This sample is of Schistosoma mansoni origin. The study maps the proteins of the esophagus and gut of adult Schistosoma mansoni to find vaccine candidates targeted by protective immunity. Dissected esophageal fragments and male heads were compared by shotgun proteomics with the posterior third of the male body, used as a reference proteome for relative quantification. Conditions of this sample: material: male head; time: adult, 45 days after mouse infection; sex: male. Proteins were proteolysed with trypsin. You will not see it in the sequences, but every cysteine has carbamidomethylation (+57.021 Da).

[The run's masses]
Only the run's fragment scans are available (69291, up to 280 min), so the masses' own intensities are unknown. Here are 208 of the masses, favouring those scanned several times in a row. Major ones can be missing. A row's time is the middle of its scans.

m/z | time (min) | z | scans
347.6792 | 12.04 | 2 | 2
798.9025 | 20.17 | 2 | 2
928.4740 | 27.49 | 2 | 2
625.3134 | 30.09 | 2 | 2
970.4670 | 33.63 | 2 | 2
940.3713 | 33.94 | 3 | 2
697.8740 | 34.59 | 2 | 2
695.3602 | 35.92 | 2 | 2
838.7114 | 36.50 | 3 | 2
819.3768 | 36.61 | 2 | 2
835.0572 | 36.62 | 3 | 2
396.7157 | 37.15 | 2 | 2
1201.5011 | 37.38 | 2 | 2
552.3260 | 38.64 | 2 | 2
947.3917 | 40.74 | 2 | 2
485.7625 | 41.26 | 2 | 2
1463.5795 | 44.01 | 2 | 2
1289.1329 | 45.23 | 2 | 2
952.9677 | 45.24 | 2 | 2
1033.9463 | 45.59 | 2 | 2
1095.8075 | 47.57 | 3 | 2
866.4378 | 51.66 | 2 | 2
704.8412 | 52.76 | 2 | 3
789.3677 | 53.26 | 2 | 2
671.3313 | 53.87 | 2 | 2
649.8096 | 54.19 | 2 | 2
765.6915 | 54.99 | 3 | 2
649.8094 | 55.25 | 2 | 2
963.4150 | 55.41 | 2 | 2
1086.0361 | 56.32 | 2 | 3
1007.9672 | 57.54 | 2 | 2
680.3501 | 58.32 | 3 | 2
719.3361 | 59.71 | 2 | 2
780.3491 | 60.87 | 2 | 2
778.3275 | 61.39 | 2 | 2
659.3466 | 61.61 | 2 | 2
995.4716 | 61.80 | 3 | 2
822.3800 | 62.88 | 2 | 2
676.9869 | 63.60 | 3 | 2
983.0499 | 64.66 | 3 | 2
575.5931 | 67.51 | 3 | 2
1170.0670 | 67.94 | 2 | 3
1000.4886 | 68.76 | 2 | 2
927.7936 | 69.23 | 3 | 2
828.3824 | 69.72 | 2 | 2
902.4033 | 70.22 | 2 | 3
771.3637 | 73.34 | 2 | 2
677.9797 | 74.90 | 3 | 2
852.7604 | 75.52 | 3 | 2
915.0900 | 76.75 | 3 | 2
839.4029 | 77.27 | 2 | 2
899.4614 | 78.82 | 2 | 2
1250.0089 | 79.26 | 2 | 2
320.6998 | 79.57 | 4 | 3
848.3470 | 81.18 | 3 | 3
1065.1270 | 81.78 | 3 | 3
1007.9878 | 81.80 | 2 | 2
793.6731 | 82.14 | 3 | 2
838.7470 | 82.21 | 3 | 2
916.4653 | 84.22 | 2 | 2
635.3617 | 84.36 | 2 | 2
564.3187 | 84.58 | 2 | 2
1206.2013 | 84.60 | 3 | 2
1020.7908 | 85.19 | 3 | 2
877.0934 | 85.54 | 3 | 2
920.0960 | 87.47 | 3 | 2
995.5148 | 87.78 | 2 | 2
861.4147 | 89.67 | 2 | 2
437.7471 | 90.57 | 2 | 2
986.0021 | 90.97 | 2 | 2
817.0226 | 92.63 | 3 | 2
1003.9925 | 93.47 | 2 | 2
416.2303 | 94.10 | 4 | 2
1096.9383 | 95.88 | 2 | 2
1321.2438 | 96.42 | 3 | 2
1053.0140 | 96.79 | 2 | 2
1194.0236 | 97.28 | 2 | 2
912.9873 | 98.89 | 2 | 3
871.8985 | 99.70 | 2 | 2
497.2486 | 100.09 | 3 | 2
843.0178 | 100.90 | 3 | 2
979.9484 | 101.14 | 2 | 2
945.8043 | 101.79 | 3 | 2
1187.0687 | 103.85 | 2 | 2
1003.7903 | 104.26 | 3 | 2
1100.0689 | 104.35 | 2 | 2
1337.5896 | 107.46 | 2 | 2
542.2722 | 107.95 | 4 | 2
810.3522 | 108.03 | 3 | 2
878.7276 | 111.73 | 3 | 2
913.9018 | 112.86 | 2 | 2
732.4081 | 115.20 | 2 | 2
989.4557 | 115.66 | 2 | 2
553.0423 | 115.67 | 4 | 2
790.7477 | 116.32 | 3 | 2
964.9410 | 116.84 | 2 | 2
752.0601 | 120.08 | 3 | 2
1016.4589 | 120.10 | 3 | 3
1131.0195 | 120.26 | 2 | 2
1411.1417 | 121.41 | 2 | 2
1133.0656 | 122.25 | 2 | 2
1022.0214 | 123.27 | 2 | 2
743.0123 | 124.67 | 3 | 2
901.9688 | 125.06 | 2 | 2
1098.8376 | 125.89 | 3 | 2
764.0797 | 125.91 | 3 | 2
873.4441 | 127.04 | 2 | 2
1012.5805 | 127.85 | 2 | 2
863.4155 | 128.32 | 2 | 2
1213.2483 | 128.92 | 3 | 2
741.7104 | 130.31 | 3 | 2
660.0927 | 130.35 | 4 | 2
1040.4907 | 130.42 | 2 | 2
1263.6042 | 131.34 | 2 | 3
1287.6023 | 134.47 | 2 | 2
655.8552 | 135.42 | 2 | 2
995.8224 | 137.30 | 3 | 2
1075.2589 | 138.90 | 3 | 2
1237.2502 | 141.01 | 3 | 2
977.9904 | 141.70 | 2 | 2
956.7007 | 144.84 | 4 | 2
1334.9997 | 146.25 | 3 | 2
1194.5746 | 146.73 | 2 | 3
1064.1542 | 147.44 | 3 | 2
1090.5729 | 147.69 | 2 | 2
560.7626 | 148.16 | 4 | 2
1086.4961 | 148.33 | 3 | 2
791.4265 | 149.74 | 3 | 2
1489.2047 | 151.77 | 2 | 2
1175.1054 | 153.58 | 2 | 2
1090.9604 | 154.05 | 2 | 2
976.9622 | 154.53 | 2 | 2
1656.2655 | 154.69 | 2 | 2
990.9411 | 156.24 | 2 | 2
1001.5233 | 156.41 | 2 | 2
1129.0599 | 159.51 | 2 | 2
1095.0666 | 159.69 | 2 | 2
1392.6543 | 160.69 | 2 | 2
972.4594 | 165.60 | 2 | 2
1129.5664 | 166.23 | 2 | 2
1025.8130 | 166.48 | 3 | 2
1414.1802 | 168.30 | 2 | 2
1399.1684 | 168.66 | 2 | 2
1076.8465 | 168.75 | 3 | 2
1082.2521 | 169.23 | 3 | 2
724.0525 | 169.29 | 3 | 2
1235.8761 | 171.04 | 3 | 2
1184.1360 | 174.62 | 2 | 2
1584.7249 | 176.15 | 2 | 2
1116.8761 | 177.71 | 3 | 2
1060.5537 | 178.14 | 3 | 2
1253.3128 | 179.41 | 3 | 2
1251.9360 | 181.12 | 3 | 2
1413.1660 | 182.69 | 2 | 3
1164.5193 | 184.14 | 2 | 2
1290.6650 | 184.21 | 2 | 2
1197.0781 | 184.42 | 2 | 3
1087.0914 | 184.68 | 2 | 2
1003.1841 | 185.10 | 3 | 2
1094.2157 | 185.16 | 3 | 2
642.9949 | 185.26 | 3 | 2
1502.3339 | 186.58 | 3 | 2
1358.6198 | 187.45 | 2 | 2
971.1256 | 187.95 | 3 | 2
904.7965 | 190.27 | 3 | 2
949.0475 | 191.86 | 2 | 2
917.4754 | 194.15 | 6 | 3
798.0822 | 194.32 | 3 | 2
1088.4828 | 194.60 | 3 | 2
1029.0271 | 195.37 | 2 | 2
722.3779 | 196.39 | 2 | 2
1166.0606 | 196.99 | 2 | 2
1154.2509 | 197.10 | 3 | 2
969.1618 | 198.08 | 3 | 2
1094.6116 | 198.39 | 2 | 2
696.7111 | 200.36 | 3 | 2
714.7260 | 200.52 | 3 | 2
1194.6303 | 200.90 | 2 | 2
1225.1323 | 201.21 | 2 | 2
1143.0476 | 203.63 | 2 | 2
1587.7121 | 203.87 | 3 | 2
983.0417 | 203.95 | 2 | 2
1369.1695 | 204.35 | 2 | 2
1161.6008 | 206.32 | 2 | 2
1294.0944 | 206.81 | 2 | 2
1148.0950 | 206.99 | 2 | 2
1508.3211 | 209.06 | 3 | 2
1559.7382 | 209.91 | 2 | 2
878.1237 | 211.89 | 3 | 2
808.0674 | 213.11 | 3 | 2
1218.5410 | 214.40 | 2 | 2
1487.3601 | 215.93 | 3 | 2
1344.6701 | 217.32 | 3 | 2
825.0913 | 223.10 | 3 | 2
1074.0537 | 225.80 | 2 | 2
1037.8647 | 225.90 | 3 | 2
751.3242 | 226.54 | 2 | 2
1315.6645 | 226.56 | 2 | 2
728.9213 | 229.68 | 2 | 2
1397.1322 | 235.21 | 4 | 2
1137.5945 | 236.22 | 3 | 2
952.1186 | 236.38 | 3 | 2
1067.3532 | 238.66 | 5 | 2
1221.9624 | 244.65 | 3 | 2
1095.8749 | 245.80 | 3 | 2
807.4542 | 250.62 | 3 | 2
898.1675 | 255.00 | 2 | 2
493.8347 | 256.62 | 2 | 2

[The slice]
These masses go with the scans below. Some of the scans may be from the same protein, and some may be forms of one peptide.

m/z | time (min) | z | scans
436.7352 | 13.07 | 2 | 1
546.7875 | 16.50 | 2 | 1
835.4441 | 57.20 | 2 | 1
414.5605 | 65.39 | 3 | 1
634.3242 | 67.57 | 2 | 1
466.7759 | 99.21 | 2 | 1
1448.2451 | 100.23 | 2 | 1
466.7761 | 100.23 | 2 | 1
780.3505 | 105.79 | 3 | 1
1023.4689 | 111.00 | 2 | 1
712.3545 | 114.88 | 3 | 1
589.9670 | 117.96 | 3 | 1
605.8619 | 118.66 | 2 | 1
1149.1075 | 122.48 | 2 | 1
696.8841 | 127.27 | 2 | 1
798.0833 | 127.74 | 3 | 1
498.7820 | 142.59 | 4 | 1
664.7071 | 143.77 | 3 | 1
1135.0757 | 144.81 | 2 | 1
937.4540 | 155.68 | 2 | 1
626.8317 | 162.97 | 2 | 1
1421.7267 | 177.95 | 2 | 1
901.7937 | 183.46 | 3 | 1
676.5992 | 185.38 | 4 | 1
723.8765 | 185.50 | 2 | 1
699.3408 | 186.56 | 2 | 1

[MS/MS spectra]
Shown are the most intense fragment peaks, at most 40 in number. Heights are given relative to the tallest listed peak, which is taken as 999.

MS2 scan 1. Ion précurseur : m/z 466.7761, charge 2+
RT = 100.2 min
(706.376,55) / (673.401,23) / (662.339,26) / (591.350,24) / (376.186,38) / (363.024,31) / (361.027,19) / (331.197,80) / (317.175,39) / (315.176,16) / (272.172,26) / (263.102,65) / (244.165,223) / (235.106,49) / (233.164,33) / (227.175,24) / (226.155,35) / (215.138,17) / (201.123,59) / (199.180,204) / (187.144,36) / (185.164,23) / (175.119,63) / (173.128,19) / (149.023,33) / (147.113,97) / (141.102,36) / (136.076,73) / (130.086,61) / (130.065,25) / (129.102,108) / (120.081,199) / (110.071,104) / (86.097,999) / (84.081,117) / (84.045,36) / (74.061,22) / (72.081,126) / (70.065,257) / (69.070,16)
Peak labels: {"147.113": "y1", "244.165": "y2", "331.197": "y3", "591.350": "y5", "706.376": "y6", "227.175": "b2", "129.102": "y1-18", "130.086": "y1-17", "226.155": "y2-18", "199.180": "a2", "173.128": "internal LS-28", "201.123": "internal LS", "235.106": "internal DF-28", "263.102": "internal DF", "376.186": "internal IDF", "70.065": "immonium P", "84.081": "immonium K-17", "86.097": "immonium L/I", "120.081": "immonium F"}
Top hit: LIDFLSPK - 0.99
From: Protein RER1 (G4LUA8)

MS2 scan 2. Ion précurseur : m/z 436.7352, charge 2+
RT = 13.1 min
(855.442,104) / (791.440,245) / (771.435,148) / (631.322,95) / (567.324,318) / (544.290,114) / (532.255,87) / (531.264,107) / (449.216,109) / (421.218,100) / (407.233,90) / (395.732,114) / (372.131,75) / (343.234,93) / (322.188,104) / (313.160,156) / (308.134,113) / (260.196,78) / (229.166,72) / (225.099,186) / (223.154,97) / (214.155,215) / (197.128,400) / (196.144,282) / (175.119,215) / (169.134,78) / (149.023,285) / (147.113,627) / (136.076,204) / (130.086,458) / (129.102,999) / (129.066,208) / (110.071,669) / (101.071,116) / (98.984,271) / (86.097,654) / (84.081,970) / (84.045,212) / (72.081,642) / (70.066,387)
Peak labels: {"147.113": "y1", "260.196": "y2", "407.233": "y3", "544.290": "y4", "631.322": "y5", "129.102": "y1-18", "130.086": "y1-17", "343.234": "y3-64", "567.324": "y5-64", "449.216": "b4-17", "101.071": "a1", "214.155": "a2", "372.131": "internal SHM[Oxidation]", "84.045": "immonium Q-17", "84.081": "immonium K-17", "86.097": "immonium L/I", "110.071": "immonium H"}
Top hit: QISHM[Oxidation]IK - 0.99
From: Protein RER1 (G4LUA8)

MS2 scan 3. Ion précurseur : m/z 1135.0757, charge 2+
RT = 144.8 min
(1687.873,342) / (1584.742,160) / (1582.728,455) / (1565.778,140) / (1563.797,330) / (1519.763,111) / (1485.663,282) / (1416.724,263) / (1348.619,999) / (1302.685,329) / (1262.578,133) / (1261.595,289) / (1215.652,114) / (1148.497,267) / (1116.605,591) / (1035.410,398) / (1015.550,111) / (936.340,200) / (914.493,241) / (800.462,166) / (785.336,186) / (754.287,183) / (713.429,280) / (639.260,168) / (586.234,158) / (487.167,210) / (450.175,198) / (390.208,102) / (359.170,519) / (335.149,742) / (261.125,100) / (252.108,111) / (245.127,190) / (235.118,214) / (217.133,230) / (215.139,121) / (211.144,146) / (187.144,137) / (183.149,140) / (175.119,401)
Peak labels: {"175.119": "y1", "390.208": "y3", "713.429": "y6", "800.462": "y7", "1015.550": "y9", "1116.605": "y10", "1215.652": "y11", "1302.685": "y12", "1416.724": "y13", "1563.797": "y14", "215.139": "b2", "187.144": "a2"}
Top hit: TLGSSM[Oxidation]LFNSVTSQSPLLTNR - 0.99
From: DUF4139 domain-containing protein (A0A5K4ENJ7)

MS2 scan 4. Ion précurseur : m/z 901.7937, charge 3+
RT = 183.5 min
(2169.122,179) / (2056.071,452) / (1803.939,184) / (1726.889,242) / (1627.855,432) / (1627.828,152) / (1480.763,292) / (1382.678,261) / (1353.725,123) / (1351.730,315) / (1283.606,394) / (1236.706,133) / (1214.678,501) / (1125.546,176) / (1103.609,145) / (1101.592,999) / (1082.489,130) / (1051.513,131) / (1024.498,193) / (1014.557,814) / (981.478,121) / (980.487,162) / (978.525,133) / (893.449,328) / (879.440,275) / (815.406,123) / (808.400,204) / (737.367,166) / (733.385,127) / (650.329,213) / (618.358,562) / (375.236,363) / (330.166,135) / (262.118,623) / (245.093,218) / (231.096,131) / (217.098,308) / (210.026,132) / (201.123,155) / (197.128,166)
Peak labels: {"375.236": "y3", "618.358": "y5", "733.385": "y6", "1014.557": "y9", "1101.592": "y10", "1214.678": "y11", "1351.730": "y12", "1480.763": "y13", "1627.855": "y14", "1726.889": "y15", "2056.071": "y18", "2169.122": "y19", "262.118": "b2", "245.093": "b2-17", "201.123": "internal LS", "231.096": "internal TE", "330.166": "internal DIT"}
Top hit: FNASDITEVVFEHLSPAIDKDSIR - 0.99
From: DUF4139 domain-containing protein (A0A5K4ENJ7)

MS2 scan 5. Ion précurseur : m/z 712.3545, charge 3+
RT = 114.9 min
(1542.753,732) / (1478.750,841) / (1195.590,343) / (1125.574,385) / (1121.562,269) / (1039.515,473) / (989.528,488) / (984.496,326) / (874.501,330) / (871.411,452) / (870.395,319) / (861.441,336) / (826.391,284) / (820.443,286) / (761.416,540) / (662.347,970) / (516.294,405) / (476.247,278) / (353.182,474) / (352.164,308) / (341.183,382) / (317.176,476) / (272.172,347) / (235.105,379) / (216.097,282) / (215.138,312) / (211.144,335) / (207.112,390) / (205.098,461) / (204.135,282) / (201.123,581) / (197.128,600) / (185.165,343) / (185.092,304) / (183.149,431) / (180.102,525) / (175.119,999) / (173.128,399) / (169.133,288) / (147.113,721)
Peak labels: {"147.113": "y1", "1542.753": "y13", "1039.515": "y8-64", "1478.750": "y13-64"}
Top hit: AAFGFVPSVGVHYM[Oxidation]IHQMK - 0.40 / AAFGFVPSVGVHYMIHQM[Oxidation]K - 0.15 / something else - 0.45
From: Mitochondrial chaperone BCS1 (A0A3Q0KII2), if the peptide is right

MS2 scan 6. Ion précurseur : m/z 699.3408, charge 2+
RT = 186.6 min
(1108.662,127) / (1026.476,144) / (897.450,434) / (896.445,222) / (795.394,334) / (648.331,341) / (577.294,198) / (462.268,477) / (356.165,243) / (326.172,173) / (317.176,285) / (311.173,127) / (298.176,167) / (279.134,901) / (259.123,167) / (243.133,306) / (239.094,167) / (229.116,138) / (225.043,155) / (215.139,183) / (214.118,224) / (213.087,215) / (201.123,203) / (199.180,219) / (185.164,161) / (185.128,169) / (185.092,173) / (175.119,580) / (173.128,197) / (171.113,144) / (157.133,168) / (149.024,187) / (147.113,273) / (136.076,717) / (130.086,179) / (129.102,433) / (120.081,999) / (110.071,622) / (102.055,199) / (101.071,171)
Peak labels: {"175.119": "y1", "462.268": "y4", "577.294": "y5", "648.331": "y6", "795.394": "y7", "896.445": "y8", "102.055": "immonium E", "120.081": "immonium F"}
Top hit: CVLETFADSLSR - 0.99
From: DUF4139 domain-containing protein (A0A5K4ENJ7)

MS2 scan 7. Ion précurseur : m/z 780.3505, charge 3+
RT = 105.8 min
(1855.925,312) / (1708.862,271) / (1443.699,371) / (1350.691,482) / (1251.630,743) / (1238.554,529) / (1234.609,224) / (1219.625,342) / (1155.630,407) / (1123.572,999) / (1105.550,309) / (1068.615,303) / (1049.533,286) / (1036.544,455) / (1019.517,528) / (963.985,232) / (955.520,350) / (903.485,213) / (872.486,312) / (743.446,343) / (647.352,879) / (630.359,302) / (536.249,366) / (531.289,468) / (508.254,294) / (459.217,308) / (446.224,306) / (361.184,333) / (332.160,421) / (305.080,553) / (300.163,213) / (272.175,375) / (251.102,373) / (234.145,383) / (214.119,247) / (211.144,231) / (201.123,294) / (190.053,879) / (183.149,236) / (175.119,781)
Peak labels: {"175.119": "y1", "647.352": "y5", "1036.544": "y9", "1123.572": "y10", "1251.630": "y11", "1350.691": "y12", "1708.862": "y15", "190.053": "b1", "305.080": "b2", "1019.517": "y9-17", "1234.609": "y11-17"}
Top hit: [Acetyl]-M[Oxidation]DYYTQEVQSSSSKPEFVR - 0.99
From: Protein RER1 (G4LUA8)

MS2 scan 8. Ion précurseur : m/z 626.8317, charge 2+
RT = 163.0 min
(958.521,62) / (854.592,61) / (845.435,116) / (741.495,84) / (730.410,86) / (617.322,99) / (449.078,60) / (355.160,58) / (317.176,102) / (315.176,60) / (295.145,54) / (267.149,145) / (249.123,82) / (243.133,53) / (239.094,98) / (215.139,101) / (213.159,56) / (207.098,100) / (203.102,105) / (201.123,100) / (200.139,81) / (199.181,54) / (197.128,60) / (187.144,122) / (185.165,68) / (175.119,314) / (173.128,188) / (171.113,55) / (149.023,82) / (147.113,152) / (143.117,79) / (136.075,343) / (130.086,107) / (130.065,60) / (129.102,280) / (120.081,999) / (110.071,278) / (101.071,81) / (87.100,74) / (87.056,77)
Peak labels: {"175.119": "y1", "617.322": "y5", "730.410": "y6", "845.435": "y7", "958.521": "y8", "295.145": "b2", "267.149": "a2", "120.081": "immonium F"}
Top hit: FFIDLLEEAR - 0.99
From: Mitochondrial chaperone BCS1 (A0A3Q0KII2)

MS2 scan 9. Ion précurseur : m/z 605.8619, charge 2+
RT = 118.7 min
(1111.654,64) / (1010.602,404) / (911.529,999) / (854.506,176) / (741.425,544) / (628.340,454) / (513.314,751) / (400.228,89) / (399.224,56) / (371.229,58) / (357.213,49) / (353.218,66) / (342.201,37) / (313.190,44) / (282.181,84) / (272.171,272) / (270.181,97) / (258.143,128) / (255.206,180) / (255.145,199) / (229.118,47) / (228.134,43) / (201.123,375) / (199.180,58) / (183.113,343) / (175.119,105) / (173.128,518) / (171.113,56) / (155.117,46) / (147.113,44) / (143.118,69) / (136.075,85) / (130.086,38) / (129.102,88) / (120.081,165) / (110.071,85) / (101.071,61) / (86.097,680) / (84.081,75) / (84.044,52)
Peak labels: {"175.119": "y1", "272.171": "y2", "400.228": "y3", "513.314": "y4", "628.340": "y5", "741.425": "y6", "854.506": "y7", "911.529": "y8", "1010.602": "y9", "1111.654": "y10", "201.123": "b2", "357.213": "b4", "255.145": "y2-17", "183.113": "b2-18", "282.181": "b3-18", "173.128": "a2", "143.118": "internal GL-28", "171.113": "internal GL", "229.118": "internal LD", "258.143": "internal TVG", "270.181": "internal VGL", "342.201": "internal LLD", "371.229": "internal TVGL", "399.224": "internal GLLD", "84.044": "immonium Q-17", "86.097": "immonium L/I", "101.071": "immonium Q"}
Top hit: VTVGLLDLQPR - 0.99
From: DUF4139 domain-containing protein (A0A5K4ENJ7)

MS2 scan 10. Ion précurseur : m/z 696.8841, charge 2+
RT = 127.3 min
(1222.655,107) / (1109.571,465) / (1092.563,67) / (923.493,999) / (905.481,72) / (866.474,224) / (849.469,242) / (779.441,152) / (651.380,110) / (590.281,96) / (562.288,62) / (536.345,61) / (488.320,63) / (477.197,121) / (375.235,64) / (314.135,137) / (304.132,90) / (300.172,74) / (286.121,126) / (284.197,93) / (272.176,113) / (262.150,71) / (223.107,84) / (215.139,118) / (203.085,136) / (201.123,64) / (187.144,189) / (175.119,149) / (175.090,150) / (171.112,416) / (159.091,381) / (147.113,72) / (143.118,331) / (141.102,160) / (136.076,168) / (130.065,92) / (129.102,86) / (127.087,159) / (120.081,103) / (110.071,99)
Peak labels: {"175.119": "y1", "262.150": "y2", "375.235": "y3", "488.320": "y4", "651.380": "y5", "779.441": "y7", "866.474": "y8", "923.493": "y9", "1109.571": "y10", "1222.655": "y11", "171.112": "b2", "284.197": "b3", "905.481": "y9-18", "143.118": "a2", "201.123": "internal IS", "272.176": "internal LW-28", "300.172": "internal LW", "136.076": "immonium Y", "159.091": "immonium W"}
Top hit: AVLWGSGAYIISR - 0.99
From: ATP synthase subunit epsilon, mitochondrial (A0A5K4F970)

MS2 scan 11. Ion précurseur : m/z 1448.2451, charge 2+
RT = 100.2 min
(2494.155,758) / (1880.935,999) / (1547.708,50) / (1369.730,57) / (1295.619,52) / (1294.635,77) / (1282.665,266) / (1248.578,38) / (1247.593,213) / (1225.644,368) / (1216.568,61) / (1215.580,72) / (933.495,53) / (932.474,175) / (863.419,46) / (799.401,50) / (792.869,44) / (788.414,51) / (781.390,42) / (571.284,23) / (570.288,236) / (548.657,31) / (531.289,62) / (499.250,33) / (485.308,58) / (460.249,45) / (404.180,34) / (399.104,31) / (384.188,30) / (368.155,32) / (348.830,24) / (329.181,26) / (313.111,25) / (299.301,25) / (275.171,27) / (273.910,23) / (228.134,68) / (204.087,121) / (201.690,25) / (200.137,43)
Peak labels: {"275.171": "y2", "460.249": "y4", "531.289": "y5", "788.414": "y8", "932.474": "y10", "1225.644": "y13", "1282.665": "y14", "1880.935": "y21", "228.134": "b2", "329.181": "b3", "499.250": "b5-18", "799.401": "b8-18", "200.137": "a2"}
Top hit: NITSTNSVVVPSGGNVSGPPVGSGTVAGQQK - 0.90
From: DUF4139 domain-containing protein (A0A5K4ENJ7)

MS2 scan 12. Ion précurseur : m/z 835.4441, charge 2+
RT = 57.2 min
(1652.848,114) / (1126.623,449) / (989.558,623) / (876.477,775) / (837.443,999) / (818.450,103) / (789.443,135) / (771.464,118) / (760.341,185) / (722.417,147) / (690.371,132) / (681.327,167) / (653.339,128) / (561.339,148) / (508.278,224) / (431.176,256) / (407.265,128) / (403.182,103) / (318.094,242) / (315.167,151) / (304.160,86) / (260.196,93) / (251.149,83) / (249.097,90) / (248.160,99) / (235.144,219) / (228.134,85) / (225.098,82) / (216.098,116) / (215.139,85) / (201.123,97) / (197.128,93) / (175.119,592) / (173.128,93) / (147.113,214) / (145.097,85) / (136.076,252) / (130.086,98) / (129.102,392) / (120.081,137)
Peak labels: {"175.119": "y1", "561.339": "y5", "690.371": "y6", "789.443": "y7", "876.477": "y8", "989.558": "y9", "1126.623": "y10", "228.134": "b3", "681.327": "b7", "653.339": "a7", "216.098": "internal GGT"}
Top hit: IGGTSQHLSVETSVVR - 0.99
From: Mitochondrial chaperone BCS1 (A0A3Q0KII2)

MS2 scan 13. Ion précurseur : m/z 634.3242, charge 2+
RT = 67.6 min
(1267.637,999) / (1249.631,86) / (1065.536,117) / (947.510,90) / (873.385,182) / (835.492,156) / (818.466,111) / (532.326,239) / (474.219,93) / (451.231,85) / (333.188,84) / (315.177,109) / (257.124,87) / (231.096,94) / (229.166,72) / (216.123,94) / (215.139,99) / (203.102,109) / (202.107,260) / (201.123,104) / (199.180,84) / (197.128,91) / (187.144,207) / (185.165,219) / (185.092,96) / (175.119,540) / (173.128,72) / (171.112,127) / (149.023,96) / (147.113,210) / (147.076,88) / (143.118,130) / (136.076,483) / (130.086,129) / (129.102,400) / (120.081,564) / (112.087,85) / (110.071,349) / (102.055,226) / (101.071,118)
Peak labels: {"175.119": "y1", "532.326": "y4", "835.492": "y6", "818.466": "y6-17", "947.510": "y7-17", "147.076": "a2", "1267.637": "parent", "102.055": "immonium E", "112.087": "immonium R-17", "120.081": "immonium F"}
Top hit: SSEEFRPFLR - 0.90
From: Protein RER1 (G4LUA8)

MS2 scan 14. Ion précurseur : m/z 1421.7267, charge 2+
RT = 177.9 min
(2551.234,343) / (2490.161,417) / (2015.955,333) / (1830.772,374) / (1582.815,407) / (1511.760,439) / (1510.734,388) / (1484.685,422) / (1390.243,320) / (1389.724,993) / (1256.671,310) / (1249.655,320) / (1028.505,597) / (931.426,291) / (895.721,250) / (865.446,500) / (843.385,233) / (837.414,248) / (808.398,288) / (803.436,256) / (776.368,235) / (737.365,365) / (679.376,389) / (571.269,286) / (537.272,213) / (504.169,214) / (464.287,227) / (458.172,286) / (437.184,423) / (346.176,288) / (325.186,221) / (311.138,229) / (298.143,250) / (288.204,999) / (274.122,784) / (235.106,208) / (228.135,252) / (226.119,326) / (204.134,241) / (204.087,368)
Peak labels: {"204.134": "y2", "464.287": "y4", "679.376": "y6", "865.446": "y8", "1028.505": "y9", "226.119": "b3-18", "325.186": "b4-18", "931.426": "b9-17"}
Top hit: ATAVNNTEFSILAGPTNIYADNTFIGK - 0.90
From: DUF4139 domain-containing protein (A0A5K4ENJ7)

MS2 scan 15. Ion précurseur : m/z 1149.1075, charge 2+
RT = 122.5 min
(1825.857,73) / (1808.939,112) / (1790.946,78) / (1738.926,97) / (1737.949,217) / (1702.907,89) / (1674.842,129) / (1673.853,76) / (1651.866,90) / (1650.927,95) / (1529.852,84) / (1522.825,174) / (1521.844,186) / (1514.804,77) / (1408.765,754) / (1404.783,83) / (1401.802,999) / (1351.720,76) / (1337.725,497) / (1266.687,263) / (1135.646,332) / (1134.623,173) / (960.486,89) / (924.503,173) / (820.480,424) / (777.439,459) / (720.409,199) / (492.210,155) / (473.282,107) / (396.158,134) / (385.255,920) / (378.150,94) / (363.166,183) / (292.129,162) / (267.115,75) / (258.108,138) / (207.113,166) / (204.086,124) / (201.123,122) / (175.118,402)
Peak labels: {"175.118": "y1", "473.282": "y4", "820.480": "y7", "1401.802": "y14", "1529.852": "y15", "396.158": "b3", "378.150": "b3-18", "267.115": "a2"}
Top hit: YMTLSTAQPGIGGTVPHLGIQR - 0.90
From: DUF4139 domain-containing protein (A0A5K4ENJ7)

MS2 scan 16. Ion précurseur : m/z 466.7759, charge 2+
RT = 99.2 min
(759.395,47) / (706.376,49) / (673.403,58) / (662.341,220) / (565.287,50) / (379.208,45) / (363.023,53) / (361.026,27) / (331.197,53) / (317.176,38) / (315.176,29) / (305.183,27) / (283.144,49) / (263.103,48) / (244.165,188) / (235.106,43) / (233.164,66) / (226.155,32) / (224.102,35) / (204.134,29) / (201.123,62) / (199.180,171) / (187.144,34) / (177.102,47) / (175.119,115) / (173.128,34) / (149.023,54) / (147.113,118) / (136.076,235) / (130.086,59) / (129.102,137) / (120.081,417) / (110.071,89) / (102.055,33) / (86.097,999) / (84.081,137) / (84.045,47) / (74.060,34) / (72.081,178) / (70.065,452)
Same precursor as scan 1. The peaks in common include that scan's y1, y2, y3 and y6.
Peak labels: {"147.113": "y1", "244.165": "y2", "331.197": "y3", "706.376": "y6", "129.102": "y1-18", "130.086": "y1-17", "226.155": "y2-18", "199.180": "a2", "173.128": "internal LS-28", "201.123": "internal LS", "235.106": "internal DF-28", "263.103": "internal DF", "70.065": "immonium P", "84.081": "immonium K-17", "86.097": "immonium L/I", "120.081": "immonium F"}
Top hit: LIDFLSPK - 0.99
From: Protein RER1 (G4LUA8)

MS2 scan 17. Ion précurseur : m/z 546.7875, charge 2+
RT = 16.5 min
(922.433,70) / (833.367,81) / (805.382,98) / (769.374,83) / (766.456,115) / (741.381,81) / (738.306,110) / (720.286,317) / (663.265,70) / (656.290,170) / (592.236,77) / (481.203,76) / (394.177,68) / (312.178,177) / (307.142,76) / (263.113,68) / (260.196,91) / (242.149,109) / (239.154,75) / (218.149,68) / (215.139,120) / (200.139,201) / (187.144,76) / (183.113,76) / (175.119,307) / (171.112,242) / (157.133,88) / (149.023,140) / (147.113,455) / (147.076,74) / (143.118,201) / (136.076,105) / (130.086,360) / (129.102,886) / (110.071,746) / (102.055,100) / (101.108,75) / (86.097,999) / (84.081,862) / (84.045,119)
Peak labels: {"147.113": "y1", "260.196": "y2", "766.456": "y7", "663.265": "b5", "720.286": "b6", "833.367": "b7", "129.102": "y1-18", "130.086": "y1-17", "263.113": "b2-64", "656.290": "b6-64", "769.374": "b7-64", "84.045": "immonium Q-17", "84.081": "immonium K-17", "86.097": "immonium L/I", "101.108": "immonium K", "110.071": "immonium H"}
Top hit: [Acetyl]-M[Oxidation]HHQAGLIK - 0.90
From: DUF4139 domain-containing protein (A0A5K4ENJ7)
Apparently also in the isolation window: VAAIEQSSCK, charge 2, m/z 546.77; its peaks: b2 171.112, b3 242.149, y2 307.142, y3 394.177, y4 481.203, y6 738.306, y8 922.433

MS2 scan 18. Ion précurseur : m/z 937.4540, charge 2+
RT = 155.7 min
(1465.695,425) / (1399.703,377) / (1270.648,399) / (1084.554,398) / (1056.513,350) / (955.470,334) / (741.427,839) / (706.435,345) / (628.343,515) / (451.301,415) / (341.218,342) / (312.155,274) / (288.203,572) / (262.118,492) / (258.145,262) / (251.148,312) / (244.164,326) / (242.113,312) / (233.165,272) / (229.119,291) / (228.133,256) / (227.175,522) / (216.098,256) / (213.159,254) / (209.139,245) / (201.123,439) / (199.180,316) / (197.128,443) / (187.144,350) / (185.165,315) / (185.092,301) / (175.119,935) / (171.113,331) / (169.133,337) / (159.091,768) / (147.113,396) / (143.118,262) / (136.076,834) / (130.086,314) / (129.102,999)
Peak labels: {"175.119": "y1", "288.203": "y2", "628.343": "y6", "741.427": "y7", "1084.554": "y10", "1270.648": "y11", "1399.703": "y12", "262.118": "b2", "159.091": "immonium W"}
Top hit: FNNVEWDLDLGPGEIR - 0.99
From: DUF4139 domain-containing protein (A0A5K4ENJ7)

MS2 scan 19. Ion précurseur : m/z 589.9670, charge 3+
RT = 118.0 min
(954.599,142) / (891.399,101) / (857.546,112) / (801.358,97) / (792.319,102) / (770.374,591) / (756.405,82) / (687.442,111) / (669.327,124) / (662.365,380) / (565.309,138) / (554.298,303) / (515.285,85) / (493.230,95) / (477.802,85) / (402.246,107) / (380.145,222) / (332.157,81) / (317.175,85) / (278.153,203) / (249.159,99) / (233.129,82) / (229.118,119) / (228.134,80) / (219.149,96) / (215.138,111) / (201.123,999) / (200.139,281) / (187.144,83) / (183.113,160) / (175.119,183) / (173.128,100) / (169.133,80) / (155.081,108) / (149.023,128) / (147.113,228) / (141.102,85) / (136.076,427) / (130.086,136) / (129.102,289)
Peak labels: {"175.119": "y1", "402.246": "y4", "565.309": "y5", "662.365": "y6", "891.399": "b7", "228.134": "internal AVG", "136.076": "immonium Y"}
Top hit: TQHFYDVLTPYAVGR with an M+1 precursor - 0.90
From: Protein RER1 (G4LUA8)

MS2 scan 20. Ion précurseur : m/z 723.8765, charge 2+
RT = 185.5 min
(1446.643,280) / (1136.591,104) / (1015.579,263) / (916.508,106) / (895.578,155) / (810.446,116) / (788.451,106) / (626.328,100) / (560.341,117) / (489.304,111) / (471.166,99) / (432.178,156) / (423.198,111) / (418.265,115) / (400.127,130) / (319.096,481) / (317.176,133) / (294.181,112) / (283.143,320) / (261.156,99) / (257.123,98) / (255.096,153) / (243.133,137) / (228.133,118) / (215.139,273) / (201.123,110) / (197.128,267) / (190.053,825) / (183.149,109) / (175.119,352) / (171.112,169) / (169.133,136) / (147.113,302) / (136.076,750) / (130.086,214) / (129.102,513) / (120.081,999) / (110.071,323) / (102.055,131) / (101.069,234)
Peak labels: {"147.113": "y1", "418.265": "y4", "489.304": "y5", "560.341": "y6", "788.451": "y8", "916.508": "y9", "1015.579": "y10", "190.053": "b1", "319.096": "b2", "432.178": "b3", "129.102": "y1-18", "130.086": "y1-17", "255.096": "b2-64", "101.069": "immonium Q", "102.055": "immonium E"}
Top hit: [Acetyl]-M[Oxidation]EIVQDLAASALK - 0.99
From: Mitochondrial chaperone BCS1 (A0A3Q0KII2)

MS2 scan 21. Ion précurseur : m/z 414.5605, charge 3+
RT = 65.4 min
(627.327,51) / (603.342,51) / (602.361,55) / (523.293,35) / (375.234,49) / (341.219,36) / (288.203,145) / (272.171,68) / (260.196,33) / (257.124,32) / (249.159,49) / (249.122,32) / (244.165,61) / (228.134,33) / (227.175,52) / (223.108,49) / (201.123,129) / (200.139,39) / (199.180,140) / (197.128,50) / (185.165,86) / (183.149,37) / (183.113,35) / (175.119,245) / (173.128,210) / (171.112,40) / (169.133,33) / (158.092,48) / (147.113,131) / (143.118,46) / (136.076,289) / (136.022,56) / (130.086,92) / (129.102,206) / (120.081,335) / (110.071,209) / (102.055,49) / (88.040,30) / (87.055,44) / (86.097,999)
Peak labels: {"175.119": "y1", "272.171": "y2", "158.092": "y1-17", "249.159": "a2", "249.122": "internal FT", "86.097": "immonium L/I", "120.081": "immonium F", "136.076": "immonium Y"}
Top hit: YLPFTYGKPR - 0.40 / something else - 0.60
From: Protein RER1 (G4LUA8), if the peptide is right

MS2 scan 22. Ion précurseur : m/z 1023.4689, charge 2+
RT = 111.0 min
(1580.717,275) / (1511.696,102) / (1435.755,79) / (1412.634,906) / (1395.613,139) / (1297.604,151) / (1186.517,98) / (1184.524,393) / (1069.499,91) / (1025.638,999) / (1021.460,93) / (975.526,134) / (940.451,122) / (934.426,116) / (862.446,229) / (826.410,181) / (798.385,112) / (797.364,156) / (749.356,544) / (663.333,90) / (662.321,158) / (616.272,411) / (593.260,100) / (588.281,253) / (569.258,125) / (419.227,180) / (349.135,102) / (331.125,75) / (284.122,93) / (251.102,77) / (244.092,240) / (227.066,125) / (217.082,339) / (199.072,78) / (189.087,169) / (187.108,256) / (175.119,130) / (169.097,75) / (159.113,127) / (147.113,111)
Peak labels: {"349.135": "y3", "251.102": "b2", "616.272": "b5", "826.410": "b7", "940.451": "b8", "1069.499": "b9", "1184.524": "b10", "1297.604": "b11", "1412.634": "b12", "1511.696": "b13", "244.092": "y2-18", "331.125": "y3-18", "1395.613": "b12-17", "1580.717": "b14-18", "588.281": "a5", "569.258": "internal PINED"}
Top hit: YSVEHPINEDLDVSVSEN - 0.99
From: DUF4139 domain-containing protein (A0A5K4ENJ7)

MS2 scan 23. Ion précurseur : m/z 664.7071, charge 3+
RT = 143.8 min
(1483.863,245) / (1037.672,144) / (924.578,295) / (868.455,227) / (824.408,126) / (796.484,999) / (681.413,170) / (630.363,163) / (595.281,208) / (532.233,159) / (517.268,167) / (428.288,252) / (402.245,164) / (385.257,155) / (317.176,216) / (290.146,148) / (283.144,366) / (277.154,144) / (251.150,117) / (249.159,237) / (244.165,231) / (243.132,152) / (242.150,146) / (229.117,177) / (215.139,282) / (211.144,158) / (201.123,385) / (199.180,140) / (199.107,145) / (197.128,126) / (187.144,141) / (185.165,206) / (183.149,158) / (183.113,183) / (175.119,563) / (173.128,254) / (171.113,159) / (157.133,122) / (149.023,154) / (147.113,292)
Peak labels: {"175.119": "y1", "385.257": "y3", "796.484": "y6", "924.578": "y7", "1037.672": "y8", "283.144": "a2"}
Top hit: FYPTFGEIIKPWKPLR - 0.90
From: ATP synthase subunit epsilon, mitochondrial (A0A5K4F970)

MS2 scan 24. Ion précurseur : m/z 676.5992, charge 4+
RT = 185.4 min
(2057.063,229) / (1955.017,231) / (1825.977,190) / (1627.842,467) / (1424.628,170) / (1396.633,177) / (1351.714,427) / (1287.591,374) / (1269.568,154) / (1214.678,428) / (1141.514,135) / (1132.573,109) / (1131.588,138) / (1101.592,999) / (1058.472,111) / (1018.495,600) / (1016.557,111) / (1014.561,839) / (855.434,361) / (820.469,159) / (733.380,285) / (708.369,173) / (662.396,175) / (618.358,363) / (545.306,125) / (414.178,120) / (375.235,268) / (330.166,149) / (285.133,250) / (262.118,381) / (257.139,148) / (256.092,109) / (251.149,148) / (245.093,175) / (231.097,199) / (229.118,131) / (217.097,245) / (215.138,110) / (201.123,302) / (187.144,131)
Same neutral mass as scan 4, at another charge, but 2 min later. Recurring here: that scan's y3, y5, y6, y9, y10, y11, y12 and y14.
Peak labels: {"375.235": "y3", "618.358": "y5", "733.380": "y6", "1014.561": "y9", "1101.592": "y10", "1214.678": "y11", "1351.714": "y12", "1627.842": "y14", "1825.977": "y16", "1955.017": "y17", "262.118": "b2", "855.434": "y15-17^2", "245.093": "b2-17", "187.144": "internal IT-28", "201.123": "internal LS", "215.138": "internal IT", "229.118": "internal DI", "231.097": "internal TE", "251.149": "internal HL", "330.166": "internal DIT", "414.178": "internal FEH"}
Top hit: FNASDITEVVFEHLSPAIDKDSIR - 0.90
From: DUF4139 domain-containing protein (A0A5K4ENJ7)
Apparently also in the isolation window: HFGSYVTHETQHFIYFYLQER, charge 4, m/z 676.32; its peaks: b2 285.133, y4 545.306, y5 708.369, y7 1018.495, b9 1058.472, y8 1131.588, b12 1424.628

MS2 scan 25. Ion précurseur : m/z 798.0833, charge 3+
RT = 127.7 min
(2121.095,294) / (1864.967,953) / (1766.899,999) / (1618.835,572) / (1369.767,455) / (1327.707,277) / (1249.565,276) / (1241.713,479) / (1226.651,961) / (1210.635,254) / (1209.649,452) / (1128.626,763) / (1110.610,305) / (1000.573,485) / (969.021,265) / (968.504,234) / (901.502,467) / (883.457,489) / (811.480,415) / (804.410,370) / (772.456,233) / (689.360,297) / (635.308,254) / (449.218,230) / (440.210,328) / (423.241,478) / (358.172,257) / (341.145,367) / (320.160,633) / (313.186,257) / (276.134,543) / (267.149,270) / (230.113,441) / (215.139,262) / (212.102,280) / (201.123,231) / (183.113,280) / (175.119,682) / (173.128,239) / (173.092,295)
Peak labels: {"175.119": "y1", "423.241": "y3", "635.308": "y5", "1226.651": "y10", "1327.707": "y11", "1618.835": "y13", "883.457": "y14^2", "1864.967": "y15", "968.504": "y16^2", "2121.095": "y18", "201.123": "b2", "1209.649": "y10-17", "183.113": "b2-18", "440.210": "b5-17", "173.128": "a2", "212.102": "internal QT-18", "230.113": "internal QT"}
Top hit: ISANAAVFYQTPPLQRPDFTR - 0.99
From: DUF4139 domain-containing protein (A0A5K4ENJ7)

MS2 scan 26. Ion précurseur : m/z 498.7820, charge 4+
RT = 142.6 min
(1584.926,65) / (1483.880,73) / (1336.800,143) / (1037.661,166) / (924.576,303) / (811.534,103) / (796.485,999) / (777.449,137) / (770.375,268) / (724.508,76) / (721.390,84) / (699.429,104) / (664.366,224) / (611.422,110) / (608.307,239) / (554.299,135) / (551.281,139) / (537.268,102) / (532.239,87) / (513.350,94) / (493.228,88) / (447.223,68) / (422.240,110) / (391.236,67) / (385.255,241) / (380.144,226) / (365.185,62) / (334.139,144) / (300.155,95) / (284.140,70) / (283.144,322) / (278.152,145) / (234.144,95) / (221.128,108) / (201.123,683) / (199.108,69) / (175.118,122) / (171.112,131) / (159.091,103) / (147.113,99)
Same neutral mass as scan 23, at another charge. Recurring here: scan 23's y1, y3, y6, y7 and y8.
Peak labels: {"175.118": "y1", "385.255": "y3", "513.350": "y4", "699.429": "y5", "796.485": "y6", "924.576": "y7", "1037.661": "y8", "1336.800": "y11", "1483.880": "y12", "1584.926": "y13", "283.144": "a2", "171.112": "internal PT-28", "199.108": "internal PT", "284.140": "internal PW", "300.155": "internal GEI", "334.139": "internal FGE", "447.223": "internal FGEI", "532.239": "internal PTFGE", "159.091": "immonium W"}
Top hit: FYPTFGEIIKPWKPLR - 0.99
From: ATP synthase subunit epsilon, mitochondrial (A0A5K4F970)

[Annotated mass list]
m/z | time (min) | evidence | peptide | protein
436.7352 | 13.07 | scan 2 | QISHM[Oxidation]IK | Protein RER1 (G4LUA8)
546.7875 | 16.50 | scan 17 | [Acetyl]-M[Oxidation]HHQAGLIK | DUF4139 domain-containing protein (A0A5K4ENJ7)
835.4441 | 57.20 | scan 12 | IGGTSQHLSVETSVVR | Mitochondrial chaperone BCS1 (A0A3Q0KII2)
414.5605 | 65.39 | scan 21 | YLPFTYGKPR (only a guess) | Protein RER1 (G4LUA8), if the peptide is right
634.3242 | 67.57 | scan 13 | SSEEFRPFLR | Protein RER1 (G4LUA8)
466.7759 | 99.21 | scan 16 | LIDFLSPK | Protein RER1 (G4LUA8)
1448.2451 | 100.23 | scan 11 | NITSTNSVVVPSGGNVSGPPVGSGTVAGQQK | DUF4139 domain-containing protein (A0A5K4ENJ7)
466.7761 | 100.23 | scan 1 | LIDFLSPK | Protein RER1 (G4LUA8)
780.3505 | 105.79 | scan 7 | [Acetyl]-M[Oxidation]DYYTQEVQSSSSKPEFVR | Protein RER1 (G4LUA8)
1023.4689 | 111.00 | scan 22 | YSVEHPINEDLDVSVSEN | DUF4139 domain-containing protein (A0A5K4ENJ7)
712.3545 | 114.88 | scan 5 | AAFGFVPSVGVHYM[Oxidation]IHQMK (only a guess) | Mitochondrial chaperone BCS1 (A0A3Q0KII2), if the peptide is right
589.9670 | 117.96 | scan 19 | TQHFYDVLTPYAVGR with an M+1 precursor | Protein RER1 (G4LUA8)
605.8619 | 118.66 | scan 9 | VTVGLLDLQPR | DUF4139 domain-containing protein (A0A5K4ENJ7)
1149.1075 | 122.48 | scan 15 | YMTLSTAQPGIGGTVPHLGIQR | DUF4139 domain-containing protein (A0A5K4ENJ7)
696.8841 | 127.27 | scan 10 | AVLWGSGAYIISR | ATP synthase subunit epsilon, mitochondrial (A0A5K4F970)
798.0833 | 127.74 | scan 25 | ISANAAVFYQTPPLQRPDFTR | DUF4139 domain-containing protein (A0A5K4ENJ7)
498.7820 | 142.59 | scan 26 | FYPTFGEIIKPWKPLR | ATP synthase subunit epsilon, mitochondrial (A0A5K4F970)
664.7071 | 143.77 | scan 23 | FYPTFGEIIKPWKPLR | ATP synthase subunit epsilon, mitochondrial (A0A5K4F970)
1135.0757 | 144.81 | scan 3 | TLGSSM[Oxidation]LFNSVTSQSPLLTNR | DUF4139 domain-containing protein (A0A5K4ENJ7)
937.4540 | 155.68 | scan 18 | FNNVEWDLDLGPGEIR | DUF4139 domain-containing protein (A0A5K4ENJ7)
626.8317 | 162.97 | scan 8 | FFIDLLEEAR | Mitochondrial chaperone BCS1 (A0A3Q0KII2)
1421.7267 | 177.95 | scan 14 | ATAVNNTEFSILAGPTNIYADNTFIGK | DUF4139 domain-containing protein (A0A5K4ENJ7)
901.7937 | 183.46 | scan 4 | FNASDITEVVFEHLSPAIDKDSIR | DUF4139 domain-containing protein (A0A5K4ENJ7)
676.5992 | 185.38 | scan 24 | FNASDITEVVFEHLSPAIDKDSIR | DUF4139 domain-containing protein (A0A5K4ENJ7)
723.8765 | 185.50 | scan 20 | [Acetyl]-M[Oxidation]EIVQDLAASALK | Mitochondrial chaperone BCS1 (A0A3Q0KII2)
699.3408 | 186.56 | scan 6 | CVLETFADSLSR | DUF4139 domain-containing protein (A0A5K4ENJ7)

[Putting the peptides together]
- Scans 1, 2, 7, 13, 16 and 19: 5 peptides of Protein RER1 (G4LUA8). These scans cover residues 1-19, 25-39, 75-82, 97-106 and 157-163 of its 183 residues. Scan 21 may belong here too.
- Scans 3, 4, 6, 9, 11, 14, 15, 17, 18, 22, 24 and 25: 11 peptides of DUF4139 domain-containing protein (A0A5K4ENJ7). These scans cover residues 173-181, 220-250, 328-351, 410-421, 611-632, 766-786, 886-906, 954-964, 981-1007, 1110-1125 and 1131-1148 of its 1148 residues.
- Scans 8, 12 and 20: 3 peptides of Mitochondrial chaperone BCS1 (A0A3Q0KII2). These scans cover residues 1-13, 85-100 and 161-170 of its 443 residues. Scan 5 may belong here too.
- Scans 10, 23 and 26: 2 peptides of ATP synthase subunit epsilon, mitochondrial (A0A5K4F970). These scans cover residues 32-44 and 76-91 of its 91 residues.